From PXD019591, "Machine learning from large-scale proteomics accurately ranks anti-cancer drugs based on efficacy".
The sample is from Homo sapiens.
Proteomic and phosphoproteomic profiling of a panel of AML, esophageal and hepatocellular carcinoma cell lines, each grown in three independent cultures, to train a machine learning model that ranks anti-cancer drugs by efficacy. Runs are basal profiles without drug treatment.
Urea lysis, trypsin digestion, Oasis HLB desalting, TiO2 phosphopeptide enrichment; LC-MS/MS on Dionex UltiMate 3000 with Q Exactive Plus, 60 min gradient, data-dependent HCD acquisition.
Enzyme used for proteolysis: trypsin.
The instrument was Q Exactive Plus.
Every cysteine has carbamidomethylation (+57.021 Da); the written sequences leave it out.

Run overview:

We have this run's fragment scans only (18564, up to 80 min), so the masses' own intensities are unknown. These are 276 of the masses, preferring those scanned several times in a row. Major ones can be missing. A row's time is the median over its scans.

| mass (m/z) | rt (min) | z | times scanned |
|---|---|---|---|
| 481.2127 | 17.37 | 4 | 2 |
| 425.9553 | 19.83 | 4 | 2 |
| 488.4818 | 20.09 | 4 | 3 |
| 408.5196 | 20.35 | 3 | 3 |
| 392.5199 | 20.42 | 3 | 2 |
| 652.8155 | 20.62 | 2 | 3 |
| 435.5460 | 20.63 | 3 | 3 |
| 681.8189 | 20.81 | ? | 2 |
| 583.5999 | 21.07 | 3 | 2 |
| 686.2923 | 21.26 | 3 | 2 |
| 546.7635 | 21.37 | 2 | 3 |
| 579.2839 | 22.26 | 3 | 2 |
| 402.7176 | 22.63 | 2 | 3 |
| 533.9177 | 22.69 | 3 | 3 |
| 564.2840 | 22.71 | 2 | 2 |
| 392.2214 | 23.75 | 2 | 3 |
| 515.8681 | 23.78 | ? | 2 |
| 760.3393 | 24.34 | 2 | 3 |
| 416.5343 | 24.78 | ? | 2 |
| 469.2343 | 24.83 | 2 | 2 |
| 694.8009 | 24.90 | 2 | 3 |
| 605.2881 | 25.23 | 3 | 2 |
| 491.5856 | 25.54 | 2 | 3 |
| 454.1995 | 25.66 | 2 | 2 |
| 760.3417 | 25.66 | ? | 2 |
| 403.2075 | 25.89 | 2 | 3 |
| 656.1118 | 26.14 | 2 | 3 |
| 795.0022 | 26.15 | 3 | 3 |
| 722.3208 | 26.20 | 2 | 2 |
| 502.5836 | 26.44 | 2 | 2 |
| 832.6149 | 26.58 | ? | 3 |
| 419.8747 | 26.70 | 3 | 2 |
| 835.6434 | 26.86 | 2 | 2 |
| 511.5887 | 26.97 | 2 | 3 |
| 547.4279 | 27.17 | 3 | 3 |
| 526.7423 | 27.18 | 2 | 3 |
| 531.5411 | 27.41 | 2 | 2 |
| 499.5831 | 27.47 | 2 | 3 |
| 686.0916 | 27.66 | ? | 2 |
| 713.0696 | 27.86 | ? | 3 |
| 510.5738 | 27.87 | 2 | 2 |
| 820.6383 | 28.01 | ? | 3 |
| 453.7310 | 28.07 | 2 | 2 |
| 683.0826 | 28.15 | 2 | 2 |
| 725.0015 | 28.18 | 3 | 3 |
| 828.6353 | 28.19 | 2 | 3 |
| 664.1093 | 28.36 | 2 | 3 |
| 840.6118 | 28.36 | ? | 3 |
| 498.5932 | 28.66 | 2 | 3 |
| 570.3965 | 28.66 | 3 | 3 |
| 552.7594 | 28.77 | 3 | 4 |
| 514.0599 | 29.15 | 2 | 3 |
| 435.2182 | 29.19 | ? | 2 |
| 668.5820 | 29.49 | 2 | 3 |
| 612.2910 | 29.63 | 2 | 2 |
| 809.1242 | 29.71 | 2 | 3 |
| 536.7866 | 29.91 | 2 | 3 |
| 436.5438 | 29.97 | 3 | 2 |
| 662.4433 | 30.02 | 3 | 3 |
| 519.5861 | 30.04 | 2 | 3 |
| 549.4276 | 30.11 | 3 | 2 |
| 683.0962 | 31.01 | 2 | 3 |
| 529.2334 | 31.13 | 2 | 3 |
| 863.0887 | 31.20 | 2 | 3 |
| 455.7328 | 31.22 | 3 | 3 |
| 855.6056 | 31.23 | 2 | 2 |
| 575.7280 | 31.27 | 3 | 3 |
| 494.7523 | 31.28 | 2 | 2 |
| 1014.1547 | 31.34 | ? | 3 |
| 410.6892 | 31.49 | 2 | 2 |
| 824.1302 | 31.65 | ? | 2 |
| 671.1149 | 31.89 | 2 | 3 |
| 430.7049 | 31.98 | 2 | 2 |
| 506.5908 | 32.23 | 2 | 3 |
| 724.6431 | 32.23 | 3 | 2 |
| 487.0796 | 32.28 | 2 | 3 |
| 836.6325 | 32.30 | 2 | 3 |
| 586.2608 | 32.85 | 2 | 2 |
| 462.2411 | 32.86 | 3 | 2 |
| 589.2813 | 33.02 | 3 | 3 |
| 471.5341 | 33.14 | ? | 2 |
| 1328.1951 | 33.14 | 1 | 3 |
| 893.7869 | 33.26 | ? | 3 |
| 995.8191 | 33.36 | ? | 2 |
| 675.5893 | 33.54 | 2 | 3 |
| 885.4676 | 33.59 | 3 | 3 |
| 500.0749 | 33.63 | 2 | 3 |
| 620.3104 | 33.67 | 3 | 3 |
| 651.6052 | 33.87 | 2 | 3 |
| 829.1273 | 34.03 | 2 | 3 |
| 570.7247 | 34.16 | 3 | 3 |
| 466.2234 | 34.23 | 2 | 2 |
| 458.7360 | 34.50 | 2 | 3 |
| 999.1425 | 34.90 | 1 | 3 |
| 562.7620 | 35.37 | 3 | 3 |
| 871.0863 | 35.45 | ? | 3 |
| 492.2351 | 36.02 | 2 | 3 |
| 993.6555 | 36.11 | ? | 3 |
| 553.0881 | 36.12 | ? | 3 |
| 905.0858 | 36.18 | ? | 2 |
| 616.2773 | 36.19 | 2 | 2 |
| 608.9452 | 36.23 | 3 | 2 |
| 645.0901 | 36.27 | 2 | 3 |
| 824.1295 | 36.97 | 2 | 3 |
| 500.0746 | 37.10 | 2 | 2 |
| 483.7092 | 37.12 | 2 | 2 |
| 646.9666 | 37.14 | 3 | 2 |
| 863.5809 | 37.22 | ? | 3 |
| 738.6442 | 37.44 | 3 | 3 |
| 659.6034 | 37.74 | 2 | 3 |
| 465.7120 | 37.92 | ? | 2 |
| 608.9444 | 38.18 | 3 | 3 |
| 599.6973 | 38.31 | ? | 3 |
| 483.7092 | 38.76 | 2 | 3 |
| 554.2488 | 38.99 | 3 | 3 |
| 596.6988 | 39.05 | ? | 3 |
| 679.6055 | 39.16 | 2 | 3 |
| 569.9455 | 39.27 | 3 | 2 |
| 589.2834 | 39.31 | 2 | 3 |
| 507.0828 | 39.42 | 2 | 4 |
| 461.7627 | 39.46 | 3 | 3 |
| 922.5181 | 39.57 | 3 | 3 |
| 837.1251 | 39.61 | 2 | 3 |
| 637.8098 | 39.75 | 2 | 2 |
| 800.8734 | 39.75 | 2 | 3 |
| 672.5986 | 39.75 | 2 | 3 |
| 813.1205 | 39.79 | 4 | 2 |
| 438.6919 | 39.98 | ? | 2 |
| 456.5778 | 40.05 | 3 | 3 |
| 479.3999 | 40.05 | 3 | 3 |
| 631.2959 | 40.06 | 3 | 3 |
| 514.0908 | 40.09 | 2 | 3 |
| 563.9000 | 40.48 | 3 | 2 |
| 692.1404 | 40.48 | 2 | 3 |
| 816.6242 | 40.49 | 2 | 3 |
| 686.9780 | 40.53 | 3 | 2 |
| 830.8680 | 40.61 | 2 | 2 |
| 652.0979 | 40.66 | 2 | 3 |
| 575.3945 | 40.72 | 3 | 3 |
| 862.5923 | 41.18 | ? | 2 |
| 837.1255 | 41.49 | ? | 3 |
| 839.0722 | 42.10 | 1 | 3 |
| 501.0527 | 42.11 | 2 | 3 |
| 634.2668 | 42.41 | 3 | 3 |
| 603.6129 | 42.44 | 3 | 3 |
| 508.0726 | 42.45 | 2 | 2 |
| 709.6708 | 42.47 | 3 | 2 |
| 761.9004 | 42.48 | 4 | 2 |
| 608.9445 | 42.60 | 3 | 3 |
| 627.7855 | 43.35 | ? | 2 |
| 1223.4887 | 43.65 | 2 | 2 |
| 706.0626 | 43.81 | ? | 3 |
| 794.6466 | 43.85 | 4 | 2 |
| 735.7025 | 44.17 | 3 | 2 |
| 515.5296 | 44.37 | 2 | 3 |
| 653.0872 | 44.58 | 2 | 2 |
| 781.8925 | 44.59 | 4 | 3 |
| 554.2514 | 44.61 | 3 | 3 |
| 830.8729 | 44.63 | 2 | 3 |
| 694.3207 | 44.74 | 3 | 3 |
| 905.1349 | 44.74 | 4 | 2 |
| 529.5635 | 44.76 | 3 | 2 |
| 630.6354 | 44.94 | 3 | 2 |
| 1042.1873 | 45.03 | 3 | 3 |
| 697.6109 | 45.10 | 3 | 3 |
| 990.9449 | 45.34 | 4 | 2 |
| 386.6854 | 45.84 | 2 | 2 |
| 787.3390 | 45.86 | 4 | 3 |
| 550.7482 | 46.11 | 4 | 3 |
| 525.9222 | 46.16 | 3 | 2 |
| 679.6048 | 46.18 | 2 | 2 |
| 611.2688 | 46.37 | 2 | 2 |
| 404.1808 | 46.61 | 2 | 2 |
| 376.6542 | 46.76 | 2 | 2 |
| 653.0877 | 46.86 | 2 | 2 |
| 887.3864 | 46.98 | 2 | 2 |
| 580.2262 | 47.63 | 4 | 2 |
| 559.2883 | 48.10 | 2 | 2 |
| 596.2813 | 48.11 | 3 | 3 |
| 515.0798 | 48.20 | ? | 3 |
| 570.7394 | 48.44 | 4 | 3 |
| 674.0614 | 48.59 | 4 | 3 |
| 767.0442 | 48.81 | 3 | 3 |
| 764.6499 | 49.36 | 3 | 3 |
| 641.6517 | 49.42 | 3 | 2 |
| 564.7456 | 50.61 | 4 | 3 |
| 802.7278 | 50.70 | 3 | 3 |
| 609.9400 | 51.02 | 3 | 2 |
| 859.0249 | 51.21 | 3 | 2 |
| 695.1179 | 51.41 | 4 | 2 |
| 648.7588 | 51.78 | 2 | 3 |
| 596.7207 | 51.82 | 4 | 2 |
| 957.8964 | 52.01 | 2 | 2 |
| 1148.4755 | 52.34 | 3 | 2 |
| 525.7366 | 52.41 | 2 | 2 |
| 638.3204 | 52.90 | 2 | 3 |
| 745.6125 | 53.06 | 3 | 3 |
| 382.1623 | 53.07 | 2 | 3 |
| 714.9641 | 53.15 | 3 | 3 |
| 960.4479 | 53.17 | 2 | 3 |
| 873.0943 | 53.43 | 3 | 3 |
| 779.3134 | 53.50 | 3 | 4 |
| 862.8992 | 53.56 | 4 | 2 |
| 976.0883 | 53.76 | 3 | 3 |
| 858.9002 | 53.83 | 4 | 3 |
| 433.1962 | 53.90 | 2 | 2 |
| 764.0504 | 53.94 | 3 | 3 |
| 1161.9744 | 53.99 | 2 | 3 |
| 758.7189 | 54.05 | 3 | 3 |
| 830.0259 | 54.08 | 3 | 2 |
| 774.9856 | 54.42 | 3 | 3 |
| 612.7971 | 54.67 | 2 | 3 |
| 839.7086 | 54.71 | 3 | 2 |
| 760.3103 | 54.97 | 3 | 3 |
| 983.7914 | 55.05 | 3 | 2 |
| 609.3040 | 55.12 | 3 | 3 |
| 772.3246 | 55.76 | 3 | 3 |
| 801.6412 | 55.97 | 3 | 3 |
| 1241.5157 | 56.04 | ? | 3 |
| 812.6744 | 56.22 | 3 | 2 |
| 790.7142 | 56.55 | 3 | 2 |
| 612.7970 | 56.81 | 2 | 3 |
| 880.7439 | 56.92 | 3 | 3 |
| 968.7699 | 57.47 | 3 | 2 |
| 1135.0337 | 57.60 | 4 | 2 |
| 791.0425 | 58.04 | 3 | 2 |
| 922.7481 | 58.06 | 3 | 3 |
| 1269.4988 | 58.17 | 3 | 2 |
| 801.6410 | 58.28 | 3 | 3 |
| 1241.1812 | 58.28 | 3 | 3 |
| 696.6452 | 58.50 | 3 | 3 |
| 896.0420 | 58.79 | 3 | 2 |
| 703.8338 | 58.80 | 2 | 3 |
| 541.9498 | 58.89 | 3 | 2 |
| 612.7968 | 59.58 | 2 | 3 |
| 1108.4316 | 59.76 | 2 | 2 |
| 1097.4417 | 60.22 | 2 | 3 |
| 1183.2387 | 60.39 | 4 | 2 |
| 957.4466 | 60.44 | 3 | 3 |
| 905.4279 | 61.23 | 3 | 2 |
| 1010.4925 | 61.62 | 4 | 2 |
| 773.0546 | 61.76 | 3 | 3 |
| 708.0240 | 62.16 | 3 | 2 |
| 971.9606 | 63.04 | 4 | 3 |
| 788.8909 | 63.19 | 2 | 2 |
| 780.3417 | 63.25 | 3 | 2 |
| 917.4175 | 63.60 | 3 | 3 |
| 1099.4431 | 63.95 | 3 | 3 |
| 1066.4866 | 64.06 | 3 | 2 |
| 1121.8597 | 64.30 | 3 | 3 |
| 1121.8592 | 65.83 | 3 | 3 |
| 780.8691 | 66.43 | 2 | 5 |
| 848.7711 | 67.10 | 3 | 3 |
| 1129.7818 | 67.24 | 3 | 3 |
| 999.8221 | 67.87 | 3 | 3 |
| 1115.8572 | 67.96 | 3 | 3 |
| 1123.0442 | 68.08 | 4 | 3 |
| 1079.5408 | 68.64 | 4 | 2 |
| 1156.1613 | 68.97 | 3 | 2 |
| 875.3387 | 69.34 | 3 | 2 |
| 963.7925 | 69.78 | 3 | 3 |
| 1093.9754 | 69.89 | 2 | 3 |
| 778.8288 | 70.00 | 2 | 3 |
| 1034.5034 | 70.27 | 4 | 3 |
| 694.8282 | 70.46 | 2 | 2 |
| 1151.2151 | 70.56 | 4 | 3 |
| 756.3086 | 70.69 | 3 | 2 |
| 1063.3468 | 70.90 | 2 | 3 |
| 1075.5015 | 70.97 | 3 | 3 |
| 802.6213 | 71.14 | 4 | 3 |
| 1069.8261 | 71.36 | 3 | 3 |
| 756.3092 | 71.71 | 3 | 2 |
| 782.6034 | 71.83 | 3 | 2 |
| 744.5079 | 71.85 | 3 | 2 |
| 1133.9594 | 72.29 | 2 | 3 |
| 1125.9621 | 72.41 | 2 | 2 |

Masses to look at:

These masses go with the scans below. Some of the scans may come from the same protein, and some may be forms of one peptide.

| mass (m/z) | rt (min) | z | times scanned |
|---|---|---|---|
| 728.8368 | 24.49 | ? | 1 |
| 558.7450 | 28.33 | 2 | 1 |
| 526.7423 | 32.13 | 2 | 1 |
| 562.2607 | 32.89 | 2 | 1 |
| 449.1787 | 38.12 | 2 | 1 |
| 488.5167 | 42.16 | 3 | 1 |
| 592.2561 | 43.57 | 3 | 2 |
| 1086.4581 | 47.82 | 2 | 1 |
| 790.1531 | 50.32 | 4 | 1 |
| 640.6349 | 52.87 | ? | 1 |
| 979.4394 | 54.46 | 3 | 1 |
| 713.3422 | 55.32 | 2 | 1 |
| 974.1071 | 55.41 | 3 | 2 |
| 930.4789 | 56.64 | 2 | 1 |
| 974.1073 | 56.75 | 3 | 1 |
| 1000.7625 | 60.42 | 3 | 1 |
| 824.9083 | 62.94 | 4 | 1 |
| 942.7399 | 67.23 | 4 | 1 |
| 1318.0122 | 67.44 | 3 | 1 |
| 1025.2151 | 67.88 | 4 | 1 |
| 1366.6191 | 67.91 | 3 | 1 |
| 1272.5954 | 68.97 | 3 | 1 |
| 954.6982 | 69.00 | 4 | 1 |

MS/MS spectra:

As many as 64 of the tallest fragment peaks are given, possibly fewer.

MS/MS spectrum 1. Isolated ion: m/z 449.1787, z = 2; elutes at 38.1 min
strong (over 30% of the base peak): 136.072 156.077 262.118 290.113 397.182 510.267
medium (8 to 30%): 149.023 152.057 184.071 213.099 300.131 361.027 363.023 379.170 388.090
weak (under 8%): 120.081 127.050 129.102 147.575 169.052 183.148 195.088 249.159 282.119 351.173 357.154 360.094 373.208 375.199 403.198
Labelled peaks:
156.08 y1 +H
213.10 y2 +G
300.13 y3 +S
397.18 y4 +P
510.27 y5 +I
388.09 b3 +S[Phospho]GY
195.09 y2-H2O
282.12 y3-H2O
379.17 y4-H2O
127.05 b2-H3PO4
290.11 b3-H3PO4
403.20 b4-H3PO4
360.09 a3
Match: S[Phospho]GYIPSGH [very strong, 99%]
From: Tensin-1 (TNS1, Q9HBL0)

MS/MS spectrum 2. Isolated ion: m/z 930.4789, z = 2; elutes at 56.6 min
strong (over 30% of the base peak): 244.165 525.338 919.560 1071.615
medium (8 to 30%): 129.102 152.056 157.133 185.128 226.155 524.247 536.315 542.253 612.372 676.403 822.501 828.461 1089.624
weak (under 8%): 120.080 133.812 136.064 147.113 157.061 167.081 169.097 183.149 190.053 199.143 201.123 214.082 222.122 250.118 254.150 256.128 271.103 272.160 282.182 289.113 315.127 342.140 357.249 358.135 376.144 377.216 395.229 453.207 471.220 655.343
Labelled peaks:
147.11 y1 +K
244.17 y2 +P
357.25 y3 +L
525.34 y5 +PA
612.37 y6 +S
822.50 y8 +PL
919.56 y9 +P
185.13 b2 +AL
272.16 b3 +S
129.10 y1-H2O
226.16 y2-H2O
1089.62 y11-H3PO4
254.15 b3-H2O
542.25 b7-H2O
655.34 b8-H2O
157.13 a2
169.10 int(PA)
201.12 int(LS)
256.13 int(SPA)
282.18 int(PAL)
289.11 int(SSGG)
395.23 int(PPLS)
Match: ALSSGGSITS[Phospho]PPLSPALPK [strong, 85%]; alternatively ALSSGGSIT[Phospho]SPPLSPALPK [very weak, 15%]
The peaks do not settle the modification site.
From: GRB10-interacting GYF protein 2 (GIGYF2, Q6Y7W6)

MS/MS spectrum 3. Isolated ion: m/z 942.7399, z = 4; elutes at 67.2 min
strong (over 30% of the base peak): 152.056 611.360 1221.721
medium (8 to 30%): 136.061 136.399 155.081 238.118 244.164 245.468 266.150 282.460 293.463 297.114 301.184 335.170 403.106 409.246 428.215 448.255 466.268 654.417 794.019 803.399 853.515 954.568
Labelled peaks:
244.16 y2 +PK
654.42 y6
853.52 y8 +AQ
954.57 y9 +T
1221.72 y12 +PGL
611.36 y12++
428.22 b5-H2O
155.08 int(PG)
266.15 int(PPA)
466.27 int(PPASL)
Match: ASSSLPAFLPTTHS[Phospho]PPGPQQPPASLPGLTAQPLLSPK [very weak, 25%]; alternatively ASSS[Phospho]LPAFLPTTHSPPGPQQPPASLPGLTAQPLLSPK [very weak, 10%]; alternatively ASS[Phospho]SLPAFLPTTHSPPGPQQPPASLPGLTAQPLLSPK [very weak, 5%]; alternatively AS[Phospho]SSLPAFLPTTHSPPGPQQPPASLPGLTAQPLLSPK [very weak, 5%]
The peaks do not settle the modification site.
From: Tensin-1 (TNS1, Q9HBL0), if the peptide is right

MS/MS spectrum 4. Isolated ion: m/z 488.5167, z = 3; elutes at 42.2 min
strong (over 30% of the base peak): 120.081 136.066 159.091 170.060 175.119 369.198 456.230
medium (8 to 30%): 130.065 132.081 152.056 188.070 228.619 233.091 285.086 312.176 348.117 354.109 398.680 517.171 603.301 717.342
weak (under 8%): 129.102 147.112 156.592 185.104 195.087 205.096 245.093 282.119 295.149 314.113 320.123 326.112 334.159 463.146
Labelled peaks:
175.12 y1 +R
312.18 y2 +H
156.59 y2++
369.20 y3 +G
185.10 y3++
456.23 y4 +S
228.62 y4++
603.30 y5 +F
717.34 y6 +N
295.15 y2-NH3
195.09 int(GH)
282.12 int(SGH)
120.08 F immonium
159.09 W immonium
Match: WDS[Phospho]YDNFSGHR [strong, 85%]; alternatively WDSY[Phospho]DNFSGHR [very weak, 15%]
The peaks do not settle the modification site.
From: Tensin-1 (TNS1, Q9HBL0)

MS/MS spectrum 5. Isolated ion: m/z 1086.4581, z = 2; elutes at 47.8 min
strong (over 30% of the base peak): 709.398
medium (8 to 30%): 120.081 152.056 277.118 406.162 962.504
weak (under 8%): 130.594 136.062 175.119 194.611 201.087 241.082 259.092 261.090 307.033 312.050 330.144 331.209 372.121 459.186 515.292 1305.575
Labelled peaks:
175.12 y1 +R
331.21 y3 +GV
515.29 y5 +PS
709.40 y7 +PP
1305.58 y13
201.09 b2 +EA
962.50 y10-H3PO4
330.14 b3-H2O
459.19 b4-H2O
241.08 int(EE-H2O)
259.09 int(EE)
261.09 int(EM)
277.12 int(FE)
406.16 int(FEE)
120.08 F immonium
Match: EAFEEMEGTSPSS[Phospho]PPPSGVR selected as M+1 [moderate, 70%]; alternatively EAFEEMEGTSPS[Phospho]SPPPSGVR selected as M+1 [very weak, 10%]
The peaks do not settle the modification site.
From: Tensin-1 (TNS1, Q9HBL0)

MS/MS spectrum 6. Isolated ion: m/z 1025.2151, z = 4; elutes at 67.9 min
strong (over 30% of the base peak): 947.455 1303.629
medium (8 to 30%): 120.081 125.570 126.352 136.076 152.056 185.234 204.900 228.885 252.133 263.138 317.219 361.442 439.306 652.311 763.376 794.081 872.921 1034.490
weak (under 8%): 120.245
Labelled peaks:
763.38 y7
947.46 y9 +PS
1034.49 y10 +S
1303.63 y13 +PAT
652.31 y13++
872.92 y18++
120.08 F immonium
136.08 Y immonium
Match: QSSASGYQAPSTPSFPVS[Phospho]PAYYPGLSSPATSPSPDSAAFR [very weak, 15%]; alternatively QSSASGYQAPST[Phospho]PSFPVSPAYYPGLSSPATSPSPDSAAFR [very weak, 10%]; alternatively QSSASGY[Phospho]QAPSTPSFPVSPAYYPGLSSPATSPSPDSAAFR [very weak, 5%]
The peaks do not settle the modification site.
From: Tensin-1 (TNS1, Q9HBL0), if the peptide is right

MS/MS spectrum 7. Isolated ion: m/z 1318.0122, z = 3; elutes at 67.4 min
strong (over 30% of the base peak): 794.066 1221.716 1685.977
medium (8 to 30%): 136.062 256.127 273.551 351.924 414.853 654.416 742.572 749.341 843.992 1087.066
Labelled peaks:
654.42 y6
1221.72 y12
843.99 y17++
256.13 b3 +SPA
Match: SPASSSLPAFLPTTHS[Phospho]PPGPQQPPASLPGLTAQPLLSPK [very weak, 30%]; alternatively S[Phospho]PASSSLPAFLPTTHSPPGPQQPPASLPGLTAQPLLSPK [very weak, 5%]; alternatively SPASSS[Phospho]LPAFLPTTHSPPGPQQPPASLPGLTAQPLLSPK [very weak, 5%]
The peaks do not settle the modification site.
From: Tensin-1 (TNS1, Q9HBL0), if the peptide is right

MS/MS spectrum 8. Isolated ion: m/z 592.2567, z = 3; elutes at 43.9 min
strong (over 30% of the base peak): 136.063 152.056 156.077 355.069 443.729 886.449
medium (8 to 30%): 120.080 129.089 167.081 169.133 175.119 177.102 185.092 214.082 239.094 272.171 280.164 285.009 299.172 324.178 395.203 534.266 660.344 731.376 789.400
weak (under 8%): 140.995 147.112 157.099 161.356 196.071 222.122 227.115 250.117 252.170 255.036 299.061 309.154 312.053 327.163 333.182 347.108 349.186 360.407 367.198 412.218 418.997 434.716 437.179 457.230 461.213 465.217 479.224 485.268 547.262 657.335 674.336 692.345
Labelled peaks: no assignments
Match: unassigned

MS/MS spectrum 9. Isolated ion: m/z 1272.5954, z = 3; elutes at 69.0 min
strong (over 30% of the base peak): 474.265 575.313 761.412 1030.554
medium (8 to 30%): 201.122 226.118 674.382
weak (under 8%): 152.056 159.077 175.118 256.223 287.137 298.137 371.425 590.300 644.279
Labelled peaks:
175.12 y1 +R
474.27 y4 +PTT
575.31 y5 +T
674.38 y6 +V
761.41 y7 +S
1030.55 y10 +PTA
298.14 b3-H2O
201.12 a2
159.08 int(SA)
226.12 int(PQ)
287.14 int(SAQ)
Match: DISAQEGASPASLMAMGTTSPQLSLSSS[Phospho]PTASVTPTTR [weak, 40%]; alternatively DISAQEGASPASLMAMGTTSPQLSLS[Phospho]SSPTASVTPTTR [very weak, 5%]; alternatively DISAQEGASPASLMAMGTTSPQLSLSS[Phospho]SPTASVTPTTR [very weak, 5%]
The peaks do not settle the modification site.
From: Cytospin-A (SPECC1L, Q69YQ0), if the peptide is right

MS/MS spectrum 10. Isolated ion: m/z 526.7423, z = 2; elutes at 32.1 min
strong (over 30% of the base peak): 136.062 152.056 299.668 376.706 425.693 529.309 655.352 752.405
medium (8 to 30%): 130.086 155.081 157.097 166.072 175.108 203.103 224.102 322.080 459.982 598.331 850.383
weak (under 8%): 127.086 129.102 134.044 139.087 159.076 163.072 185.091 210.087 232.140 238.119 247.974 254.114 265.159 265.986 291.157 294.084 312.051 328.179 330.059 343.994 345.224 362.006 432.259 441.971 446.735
Labelled peaks:
232.14 y2 +GR
345.22 y3 +L
432.26 y4 +S
529.31 y5 +P
265.16 y5++
850.38 y8 +PGS[Phospho]
425.69 y8++
203.10 b2 +TT
598.33 y6-H3PO4
299.67 y6-H3PO4++
655.35 y7-H3PO4
328.18 y7-H3PO4++
752.41 y8-H3PO4
376.71 y8-H3PO4++
185.09 b2-H2O
175.11 a2
127.09 int(PG-CO)
155.08 int(PG)
322.08 int(PGS[Phospho])
Match: TTPGS[Phospho]PSLGR [very strong, 99%]
From: Tensin-1 (TNS1, Q9HBL0)

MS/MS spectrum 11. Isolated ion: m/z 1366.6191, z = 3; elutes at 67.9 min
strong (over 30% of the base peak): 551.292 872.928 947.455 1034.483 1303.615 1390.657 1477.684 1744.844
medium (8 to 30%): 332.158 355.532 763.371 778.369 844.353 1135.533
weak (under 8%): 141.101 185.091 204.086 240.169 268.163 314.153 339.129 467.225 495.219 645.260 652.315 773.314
Labelled peaks:
551.29 y5
763.37 y7 +PD
947.46 y9 +PS
1034.48 y10 +S
1135.53 y11 +T
1303.62 y13 +PA
652.32 y13++
1390.66 y14 +S
1477.68 y15 +S
1744.84 y18 +PGL
872.93 y18++
185.09 int(PS)
268.16 int(PGL)
332.16 int(PSF)
495.22 int(PAYY)
Match: QSSASGY[Phospho]QAPSTPSFPVSPAYYPGLSSPATSPSPDSAAFR [very weak, 15%]; alternatively QSS[Phospho]ASGYQAPSTPSFPVSPAYYPGLSSPATSPSPDSAAFR [very weak, 5%]; alternatively QSSAS[Phospho]GYQAPSTPSFPVSPAYYPGLSSPATSPSPDSAAFR [very weak, 5%]; alternatively QS[Phospho]SASGYQAPSTPSFPVSPAYYPGLSSPATSPSPDSAAFR [very weak, 5%]
The peaks do not settle the modification site.
From: Tensin-1 (TNS1, Q9HBL0), if the peptide is right

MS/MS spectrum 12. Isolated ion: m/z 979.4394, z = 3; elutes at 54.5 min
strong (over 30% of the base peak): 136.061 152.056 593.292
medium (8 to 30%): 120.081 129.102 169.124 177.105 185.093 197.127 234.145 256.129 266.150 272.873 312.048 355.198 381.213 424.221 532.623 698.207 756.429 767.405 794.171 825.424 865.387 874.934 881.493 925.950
Labelled peaks:
234.15 y2 +SK
381.21 y3 +F
593.29 y5 +PD
925.95 y18++
129.10 y1-H2O
256.13 b3-H3PO4
355.20 int(PVAS)
120.08 F immonium
Match: VSS[Phospho]PVASGM[Oxidation]SSPSGGSTVSFSHTLPDFSK [very weak, 25%]; alternatively VSSPVASGM[Oxidation]SS[Phospho]PSGGSTVSFSHTLPDFSK [very weak, 20%]; alternatively VS[Phospho]SPVASGM[Oxidation]SSPSGGSTVSFSHTLPDFSK [very weak, 5%]; alternatively VSSPVAS[Phospho]GM[Oxidation]SSPSGGSTVSFSHTLPDFSK [very weak, 5%]
The peaks do not settle the modification site.
From: Tensin-1 (TNS1, Q9HBL0), if the peptide is right

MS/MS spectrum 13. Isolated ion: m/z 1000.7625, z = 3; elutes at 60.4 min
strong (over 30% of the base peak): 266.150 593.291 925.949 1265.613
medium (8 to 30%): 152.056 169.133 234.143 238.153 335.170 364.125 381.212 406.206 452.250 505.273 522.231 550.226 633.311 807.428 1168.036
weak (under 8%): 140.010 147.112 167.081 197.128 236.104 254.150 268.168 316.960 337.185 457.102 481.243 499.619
Labelled peaks:
147.11 y1 +K
234.14 y2 +S
381.21 y3 +F
593.29 y5 +PD
807.43 y7 +TL
1265.61 y11
633.31 y11++
925.95 y18++
550.23 b5
452.25 b5-H3PO4
522.23 a5
169.13 int(PV-CO)
197.13 int(PV)
364.13 int(S[Phospho]PV)
Match: VSS[Phospho]PVASGMSS[Phospho]PSGGSTVSFSHTLPDFSK [weak, 40%]; alternatively VSS[Phospho]PVAS[Phospho]GMSSPSGGSTVSFSHTLPDFSK [very weak, 15%]; alternatively VSS[Phospho]PVASGMS[Phospho]SPSGGSTVSFSHTLPDFSK [very weak, 10%]; alternatively VS[Phospho]SPVASGMSS[Phospho]PSGGSTVSFSHTLPDFSK [very weak, 10%]
The peaks do not settle the modification site.
From: Tensin-1 (TNS1, Q9HBL0), if the peptide is right

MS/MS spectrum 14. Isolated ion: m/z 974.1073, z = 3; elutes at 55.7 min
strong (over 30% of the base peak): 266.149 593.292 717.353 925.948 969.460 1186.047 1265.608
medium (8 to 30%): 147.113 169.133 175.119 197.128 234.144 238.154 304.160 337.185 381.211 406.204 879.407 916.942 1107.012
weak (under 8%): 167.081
Labelled peaks:
147.11 y1 +K
234.14 y2 +S
381.21 y3 +F
593.29 y5 +PD
1265.61 y11
925.95 y18++
969.46 y19++ +S
1107.01 y22++ +GMS
1186.05 y24++ +AS
916.94 y18-H2O++
169.13 int(PV-CO)
197.13 int(PV)
Match: VSS[Phospho]PVASGMSSPSGGSTVSFSHTLPDFSK [moderate, 70%]; alternatively VS[Phospho]SPVASGMSSPSGGSTVSFSHTLPDFSK [very weak, 20%]
The peaks do not settle the modification site.
From: Tensin-1 (TNS1, Q9HBL0)

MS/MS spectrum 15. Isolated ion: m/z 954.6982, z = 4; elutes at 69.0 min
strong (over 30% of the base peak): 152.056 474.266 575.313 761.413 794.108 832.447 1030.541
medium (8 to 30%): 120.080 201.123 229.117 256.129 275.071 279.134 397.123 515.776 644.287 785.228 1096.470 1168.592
Labelled peaks:
474.27 y4
575.31 y5 +T
761.41 y7 +SV
832.45 y8 +A
1030.54 y10 +PT
515.78 y10++
229.12 b2 +DI
644.29 b6
1096.47 b12-H3PO4
201.12 a2
256.13 int(PAS)
Match: DISAQEGAS[Phospho]PASLMAMGTTSPQLSLSSSPTASVTPTTR [very weak, 30%]; alternatively DISAQEGASPASLMAMGTTSPQLSLSSS[Phospho]PTASVTPTTR [very weak, 10%]; alternatively DISAQEGASPASLMAMGTTS[Phospho]PQLSLSSSPTASVTPTTR [very weak, 5%]
The peaks do not settle the modification site.
From: Cytospin-A (SPECC1L, Q69YQ0), if the peptide is right

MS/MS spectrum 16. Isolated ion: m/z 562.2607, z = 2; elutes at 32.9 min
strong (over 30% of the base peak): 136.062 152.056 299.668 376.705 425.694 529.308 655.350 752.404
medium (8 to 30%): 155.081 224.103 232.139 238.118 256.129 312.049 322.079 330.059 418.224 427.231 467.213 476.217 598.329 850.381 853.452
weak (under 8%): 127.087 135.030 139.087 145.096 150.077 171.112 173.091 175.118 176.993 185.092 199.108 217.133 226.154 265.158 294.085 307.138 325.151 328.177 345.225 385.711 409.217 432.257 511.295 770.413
Relative to scan 10, this peptide measures about 71.04 Da heavier. The peaks in common include scan 10's y2, y3, y4, y5, y5++, y8 and y8++.
Labelled peaks:
175.12 y1 +R
232.14 y2 +G
345.23 y3 +L
432.26 y4 +S
529.31 y5 +P
265.16 y5++
850.38 y8 +PGS[Phospho]
425.69 y8++
476.22 y9++ +T
173.09 b2 +AT
511.30 y5-H2O
598.33 y6-H3PO4
299.67 y6-H3PO4++
655.35 y7-H3PO4
328.18 y7-H3PO4++
752.40 y8-H3PO4
376.71 y8-H3PO4++
853.45 y9-H3PO4
427.23 y9-H3PO4++
467.21 y9-H2O++
155.08 b2-H2O
256.13 b3-H2O
145.10 a2
171.11 int(LG)
185.09 int(PS)
199.11 int(TP)
322.08 int(PGS[Phospho])
Match: ATTPGS[Phospho]PSLGR [very strong, 99%]
From: Tensin-1 (TNS1, Q9HBL0)

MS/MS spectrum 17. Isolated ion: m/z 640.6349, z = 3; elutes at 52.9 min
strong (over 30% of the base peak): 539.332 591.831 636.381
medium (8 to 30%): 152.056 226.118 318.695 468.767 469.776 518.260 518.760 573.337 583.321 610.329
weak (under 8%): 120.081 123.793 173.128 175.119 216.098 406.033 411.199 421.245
Labelled peaks:
175.12 y1 +R
539.33 y5
636.38 y6 +P
318.70 y6++
216.10 b2 +SQ
226.12 int(PQ)
120.08 F immonium
Match: SQS[Phospho]FSEAEPQLPPAPVR [weak, 45%]; alternatively SQSFS[Phospho]EAEPQLPPAPVR [weak, 40%]; alternatively S[Phospho]QSFSEAEPQLPPAPVR [very weak, 5%]
The peaks do not settle the modification site.
From: Tensin-1 (TNS1, Q9HBL0)

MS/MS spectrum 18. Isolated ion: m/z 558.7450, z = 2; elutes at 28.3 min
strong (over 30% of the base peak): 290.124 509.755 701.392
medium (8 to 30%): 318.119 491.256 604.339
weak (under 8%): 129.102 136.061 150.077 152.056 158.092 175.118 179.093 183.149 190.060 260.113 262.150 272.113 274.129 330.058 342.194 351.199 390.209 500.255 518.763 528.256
Labelled peaks:
175.12 y1 +R
262.15 y2 +S
390.21 y3 +Q
491.26 y4 +T
604.34 y5 +L
701.39 y6 +P
351.20 y6++
158.09 y1-NH3
342.19 y6-H2O++
318.12 b3-H3PO4
528.26 b5-H3PO4
509.76 parent-H3PO4++
Match: [Gln->pyro-Glu]-QS[Phospho]HPLTQSR [very strong, 99%]
From: Tensin-1 (TNS1, Q9HBL0)

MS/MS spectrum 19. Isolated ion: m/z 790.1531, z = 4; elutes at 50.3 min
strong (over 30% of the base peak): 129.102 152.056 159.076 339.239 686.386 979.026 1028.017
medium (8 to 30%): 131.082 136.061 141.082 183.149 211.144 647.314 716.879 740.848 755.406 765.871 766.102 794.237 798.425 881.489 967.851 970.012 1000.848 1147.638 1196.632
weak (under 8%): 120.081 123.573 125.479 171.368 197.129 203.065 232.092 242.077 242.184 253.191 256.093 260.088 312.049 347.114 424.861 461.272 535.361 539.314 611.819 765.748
Labelled peaks:
461.27 y4
686.39 y7 +PGA
765.87 y14++
1028.02 y19++
798.43 y22+++ +PLK
159.08 b2 +AS
129.10 y1-H2O
242.18 y2-H2O
755.41 y8-H3PO4
611.82 y12-H3PO4++
716.88 y14-H3PO4++
256.09 b3-H2O
979.03 b19-H2O++
131.08 a2
183.15 int(LP-CO)
197.13 int(PV)
203.07 int(SD)
211.14 int(LP)
242.08 int(SDG-H2O)
260.09 int(SDG)
339.24 int(PLK)
535.36 int(PLKPV)
120.08 F immonium
Match: ASDGSFSLPLKPVISQPIHDSKS[Phospho]PGASNLK [strong, 85%]
From: Nuclear factor NF-kappa-B p100 subunit (NFKB2, Q00653)

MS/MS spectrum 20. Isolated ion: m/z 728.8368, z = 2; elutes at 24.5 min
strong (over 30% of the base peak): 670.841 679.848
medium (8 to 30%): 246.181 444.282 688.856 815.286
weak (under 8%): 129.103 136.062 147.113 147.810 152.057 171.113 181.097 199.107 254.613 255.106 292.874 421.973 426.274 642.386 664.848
Labelled peaks:
147.11 y1 +K
246.18 y2 +V
444.28 y4 +PT
642.39 y6 +PT
815.29 b7
129.10 y1-H2O
426.27 y4-H2O
679.85 parent-H3PO4++
171.11 int(PT-CO)
181.10 int(PT-H2O)
199.11 int(PT)
Match: RSS[Phospho]TSSEPTPTVK [very weak, 20%]; alternatively RS[Phospho]STSSEPTPTVK [very weak, 20%]; alternatively RSSTS[Phospho]SEPTPTVK [very weak, 20%]; alternatively RSSTSS[Phospho]EPTPTVK [very weak, 15%]
The peaks do not settle the modification site.
From: Cytospin-A (SPECC1L, Q69YQ0), if the peptide is right

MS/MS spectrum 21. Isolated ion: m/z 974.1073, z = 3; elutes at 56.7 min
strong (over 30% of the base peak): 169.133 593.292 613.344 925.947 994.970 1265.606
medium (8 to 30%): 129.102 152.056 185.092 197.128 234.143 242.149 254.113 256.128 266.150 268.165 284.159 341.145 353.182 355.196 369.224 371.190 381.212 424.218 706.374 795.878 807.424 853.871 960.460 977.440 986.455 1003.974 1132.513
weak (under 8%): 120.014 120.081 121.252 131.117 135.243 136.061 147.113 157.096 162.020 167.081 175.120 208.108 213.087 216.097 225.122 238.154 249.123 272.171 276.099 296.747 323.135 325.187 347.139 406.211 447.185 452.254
Labelled peaks:
147.11 y1 +K
234.14 y2 +S
381.21 y3 +F
593.29 y5 +PD
706.37 y6 +L
807.42 y7 +T
1265.61 y11
925.95 y18++
371.19 b4
129.10 y1-H2O
960.46 y19-H3PO4++
1003.97 y20-H3PO4++
256.13 b3-H2O
353.18 b4-H2O
452.25 b5-H2O
157.10 int(SP-CO)
167.08 int(SP-H2O)
169.13 int(PV-CO)
185.09 int(SP)
197.13 int(PV)
213.09 int(PD)
216.10 int(ASG)
266.15 int(SPV-H2O)
268.17 int(PVA)
276.10 int(SGM)
284.16 int(SPV)
347.14 int(ASGM)
355.20 int(SPVA)
447.19 int(PDFS)
120.08 F immonium
Match: VSSPVASGMSS[Phospho]PSGGSTVSFSHTLPDFSK [strong, 85%]
From: Tensin-1 (TNS1, Q9HBL0)

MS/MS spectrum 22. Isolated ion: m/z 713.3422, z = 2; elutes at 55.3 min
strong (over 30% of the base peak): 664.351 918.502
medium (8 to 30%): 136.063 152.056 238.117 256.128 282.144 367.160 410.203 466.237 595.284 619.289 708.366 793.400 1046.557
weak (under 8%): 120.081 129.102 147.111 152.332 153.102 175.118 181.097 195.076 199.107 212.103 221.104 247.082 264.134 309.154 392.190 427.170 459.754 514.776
Labelled peaks:
175.12 y1 +R
466.24 y4 +SGF
595.28 y5 +E
708.37 y6 +L
918.50 y8 +PL
459.75 y8++
1046.56 y9 +Q
514.78 y9-H2O++
181.10 b2-H3PO4
282.14 b3-H3PO4
410.20 b4-H3PO4
664.35 parent-H3PO4++
199.11 int(PT)
120.08 F immonium
Match: T[Phospho]PTQPLLESGFR [moderate, 65%]; alternatively TPT[Phospho]QPLLESGFR [very weak, 30%]
The peaks do not settle the modification site.
From: Tensin-1 (TNS1, Q9HBL0)

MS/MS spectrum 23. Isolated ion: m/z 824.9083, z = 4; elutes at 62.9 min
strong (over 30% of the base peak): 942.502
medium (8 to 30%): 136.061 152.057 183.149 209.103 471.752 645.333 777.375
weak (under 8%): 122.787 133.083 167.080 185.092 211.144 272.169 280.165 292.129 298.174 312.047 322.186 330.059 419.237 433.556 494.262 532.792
Labelled peaks:
272.17 y2 +PR
419.24 y3 +F
645.33 y5 +PE
942.50 y8 +PSL
471.75 y8++
209.10 b2 +AH
322.19 b3 +L
532.79 b10++
777.38 b14++
167.08 int(PS-H2O)
183.15 int(PL-CO)
185.09 int(PS)
211.14 int(PL)
280.17 int(IPS-H2O)
298.17 int(IPS)
Match: AHLESLVASRPS[Phospho]PQPLAET[Phospho]PIPSLPEFPR [moderate, 75%]; alternatively AHLES[Phospho]LVASRPSPQPLAET[Phospho]PIPSLPEFPR [very weak, 10%]
The peaks do not settle the modification site.
From: Tensin-1 (TNS1, Q9HBL0)

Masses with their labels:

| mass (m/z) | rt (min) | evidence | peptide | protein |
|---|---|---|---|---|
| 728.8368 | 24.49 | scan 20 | RSS[Phospho]TSSEPTPTVK (only a guess) | SPECC1L, if the peptide is right |
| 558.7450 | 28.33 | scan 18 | [Gln->pyro-Glu]-QS[Phospho]HPLTQSR | TNS1 |
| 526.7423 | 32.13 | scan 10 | TTPGS[Phospho]PSLGR | TNS1 |
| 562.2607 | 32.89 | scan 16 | ATTPGS[Phospho]PSLGR | TNS1 |
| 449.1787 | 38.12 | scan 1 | S[Phospho]GYIPSGH | TNS1 |
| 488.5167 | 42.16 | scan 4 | WDS[Phospho]YDNFSGHR (site uncertain) | TNS1 |
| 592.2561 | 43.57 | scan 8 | unassigned | - |
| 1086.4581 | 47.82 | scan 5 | EAFEEMEGTSPSS[Phospho]PPPSGVR selected as M+1 (site uncertain) | TNS1 |
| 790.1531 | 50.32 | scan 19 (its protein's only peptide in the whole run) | ASDGSFSLPLKPVISQPIHDSKS[Phospho]PGASNLK | NFKB2 (rests on one peptide) |
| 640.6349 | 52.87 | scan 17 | SQS[Phospho]FSEAEPQLPPAPVR (site uncertain) | TNS1 |
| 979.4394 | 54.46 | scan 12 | VSS[Phospho]PVASGM[Oxidation]SSPSGGSTVSFSHTLPDFSK (only a guess) | TNS1, if the peptide is right |
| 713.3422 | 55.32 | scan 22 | T[Phospho]PTQPLLESGFR (site uncertain) | TNS1 |
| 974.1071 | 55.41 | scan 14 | VSS[Phospho]PVASGMSSPSGGSTVSFSHTLPDFSK (site uncertain) | TNS1 |
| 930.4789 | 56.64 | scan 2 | ALSSGGSITS[Phospho]PPLSPALPK (site uncertain) | GIGYF2 |
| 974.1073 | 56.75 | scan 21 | VSSPVASGMSS[Phospho]PSGGSTVSFSHTLPDFSK | TNS1 |
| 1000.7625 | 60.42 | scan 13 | VSS[Phospho]PVASGMSS[Phospho]PSGGSTVSFSHTLPDFSK (only a guess) | TNS1, if the peptide is right |
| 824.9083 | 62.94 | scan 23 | AHLESLVASRPS[Phospho]PQPLAET[Phospho]PIPSLPEFPR (site uncertain) | TNS1 |
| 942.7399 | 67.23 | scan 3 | ASSSLPAFLPTTHS[Phospho]PPGPQQPPASLPGLTAQPLLSPK (only a guess) | TNS1, if the peptide is right |
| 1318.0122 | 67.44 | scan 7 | SPASSSLPAFLPTTHS[Phospho]PPGPQQPPASLPGLTAQPLLSPK (only a guess) | TNS1, if the peptide is right |
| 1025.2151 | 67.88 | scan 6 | QSSASGYQAPSTPSFPVS[Phospho]PAYYPGLSSPATSPSPDSAAFR (only a guess) | TNS1, if the peptide is right |
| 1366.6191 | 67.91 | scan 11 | QSSASGY[Phospho]QAPSTPSFPVSPAYYPGLSSPATSPSPDSAAFR (only a guess) | TNS1, if the peptide is right |
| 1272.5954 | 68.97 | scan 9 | DISAQEGASPASLMAMGTTSPQLSLSSS[Phospho]PTASVTPTTR (only a guess) | SPECC1L, if the peptide is right |
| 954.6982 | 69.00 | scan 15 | DISAQEGAS[Phospho]PASLMAMGTTSPQLSLSSSPTASVTPTTR (only a guess) | SPECC1L, if the peptide is right |

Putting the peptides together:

- Scans 1, 4, 5, 10, 14, 16, 17, 18, 21, 22 and 23: 10 peptides of Tensin-1 (TNS1, Q9HBL0). These scans cover residues 461-471, 744-760, 795-823, 880-896, 1076-1095, 1209-1220, 1368-1378 and 1515-1543 of its 1839 residues. Scans 3, 6, 7, 11, 12 and 13 may belong here too.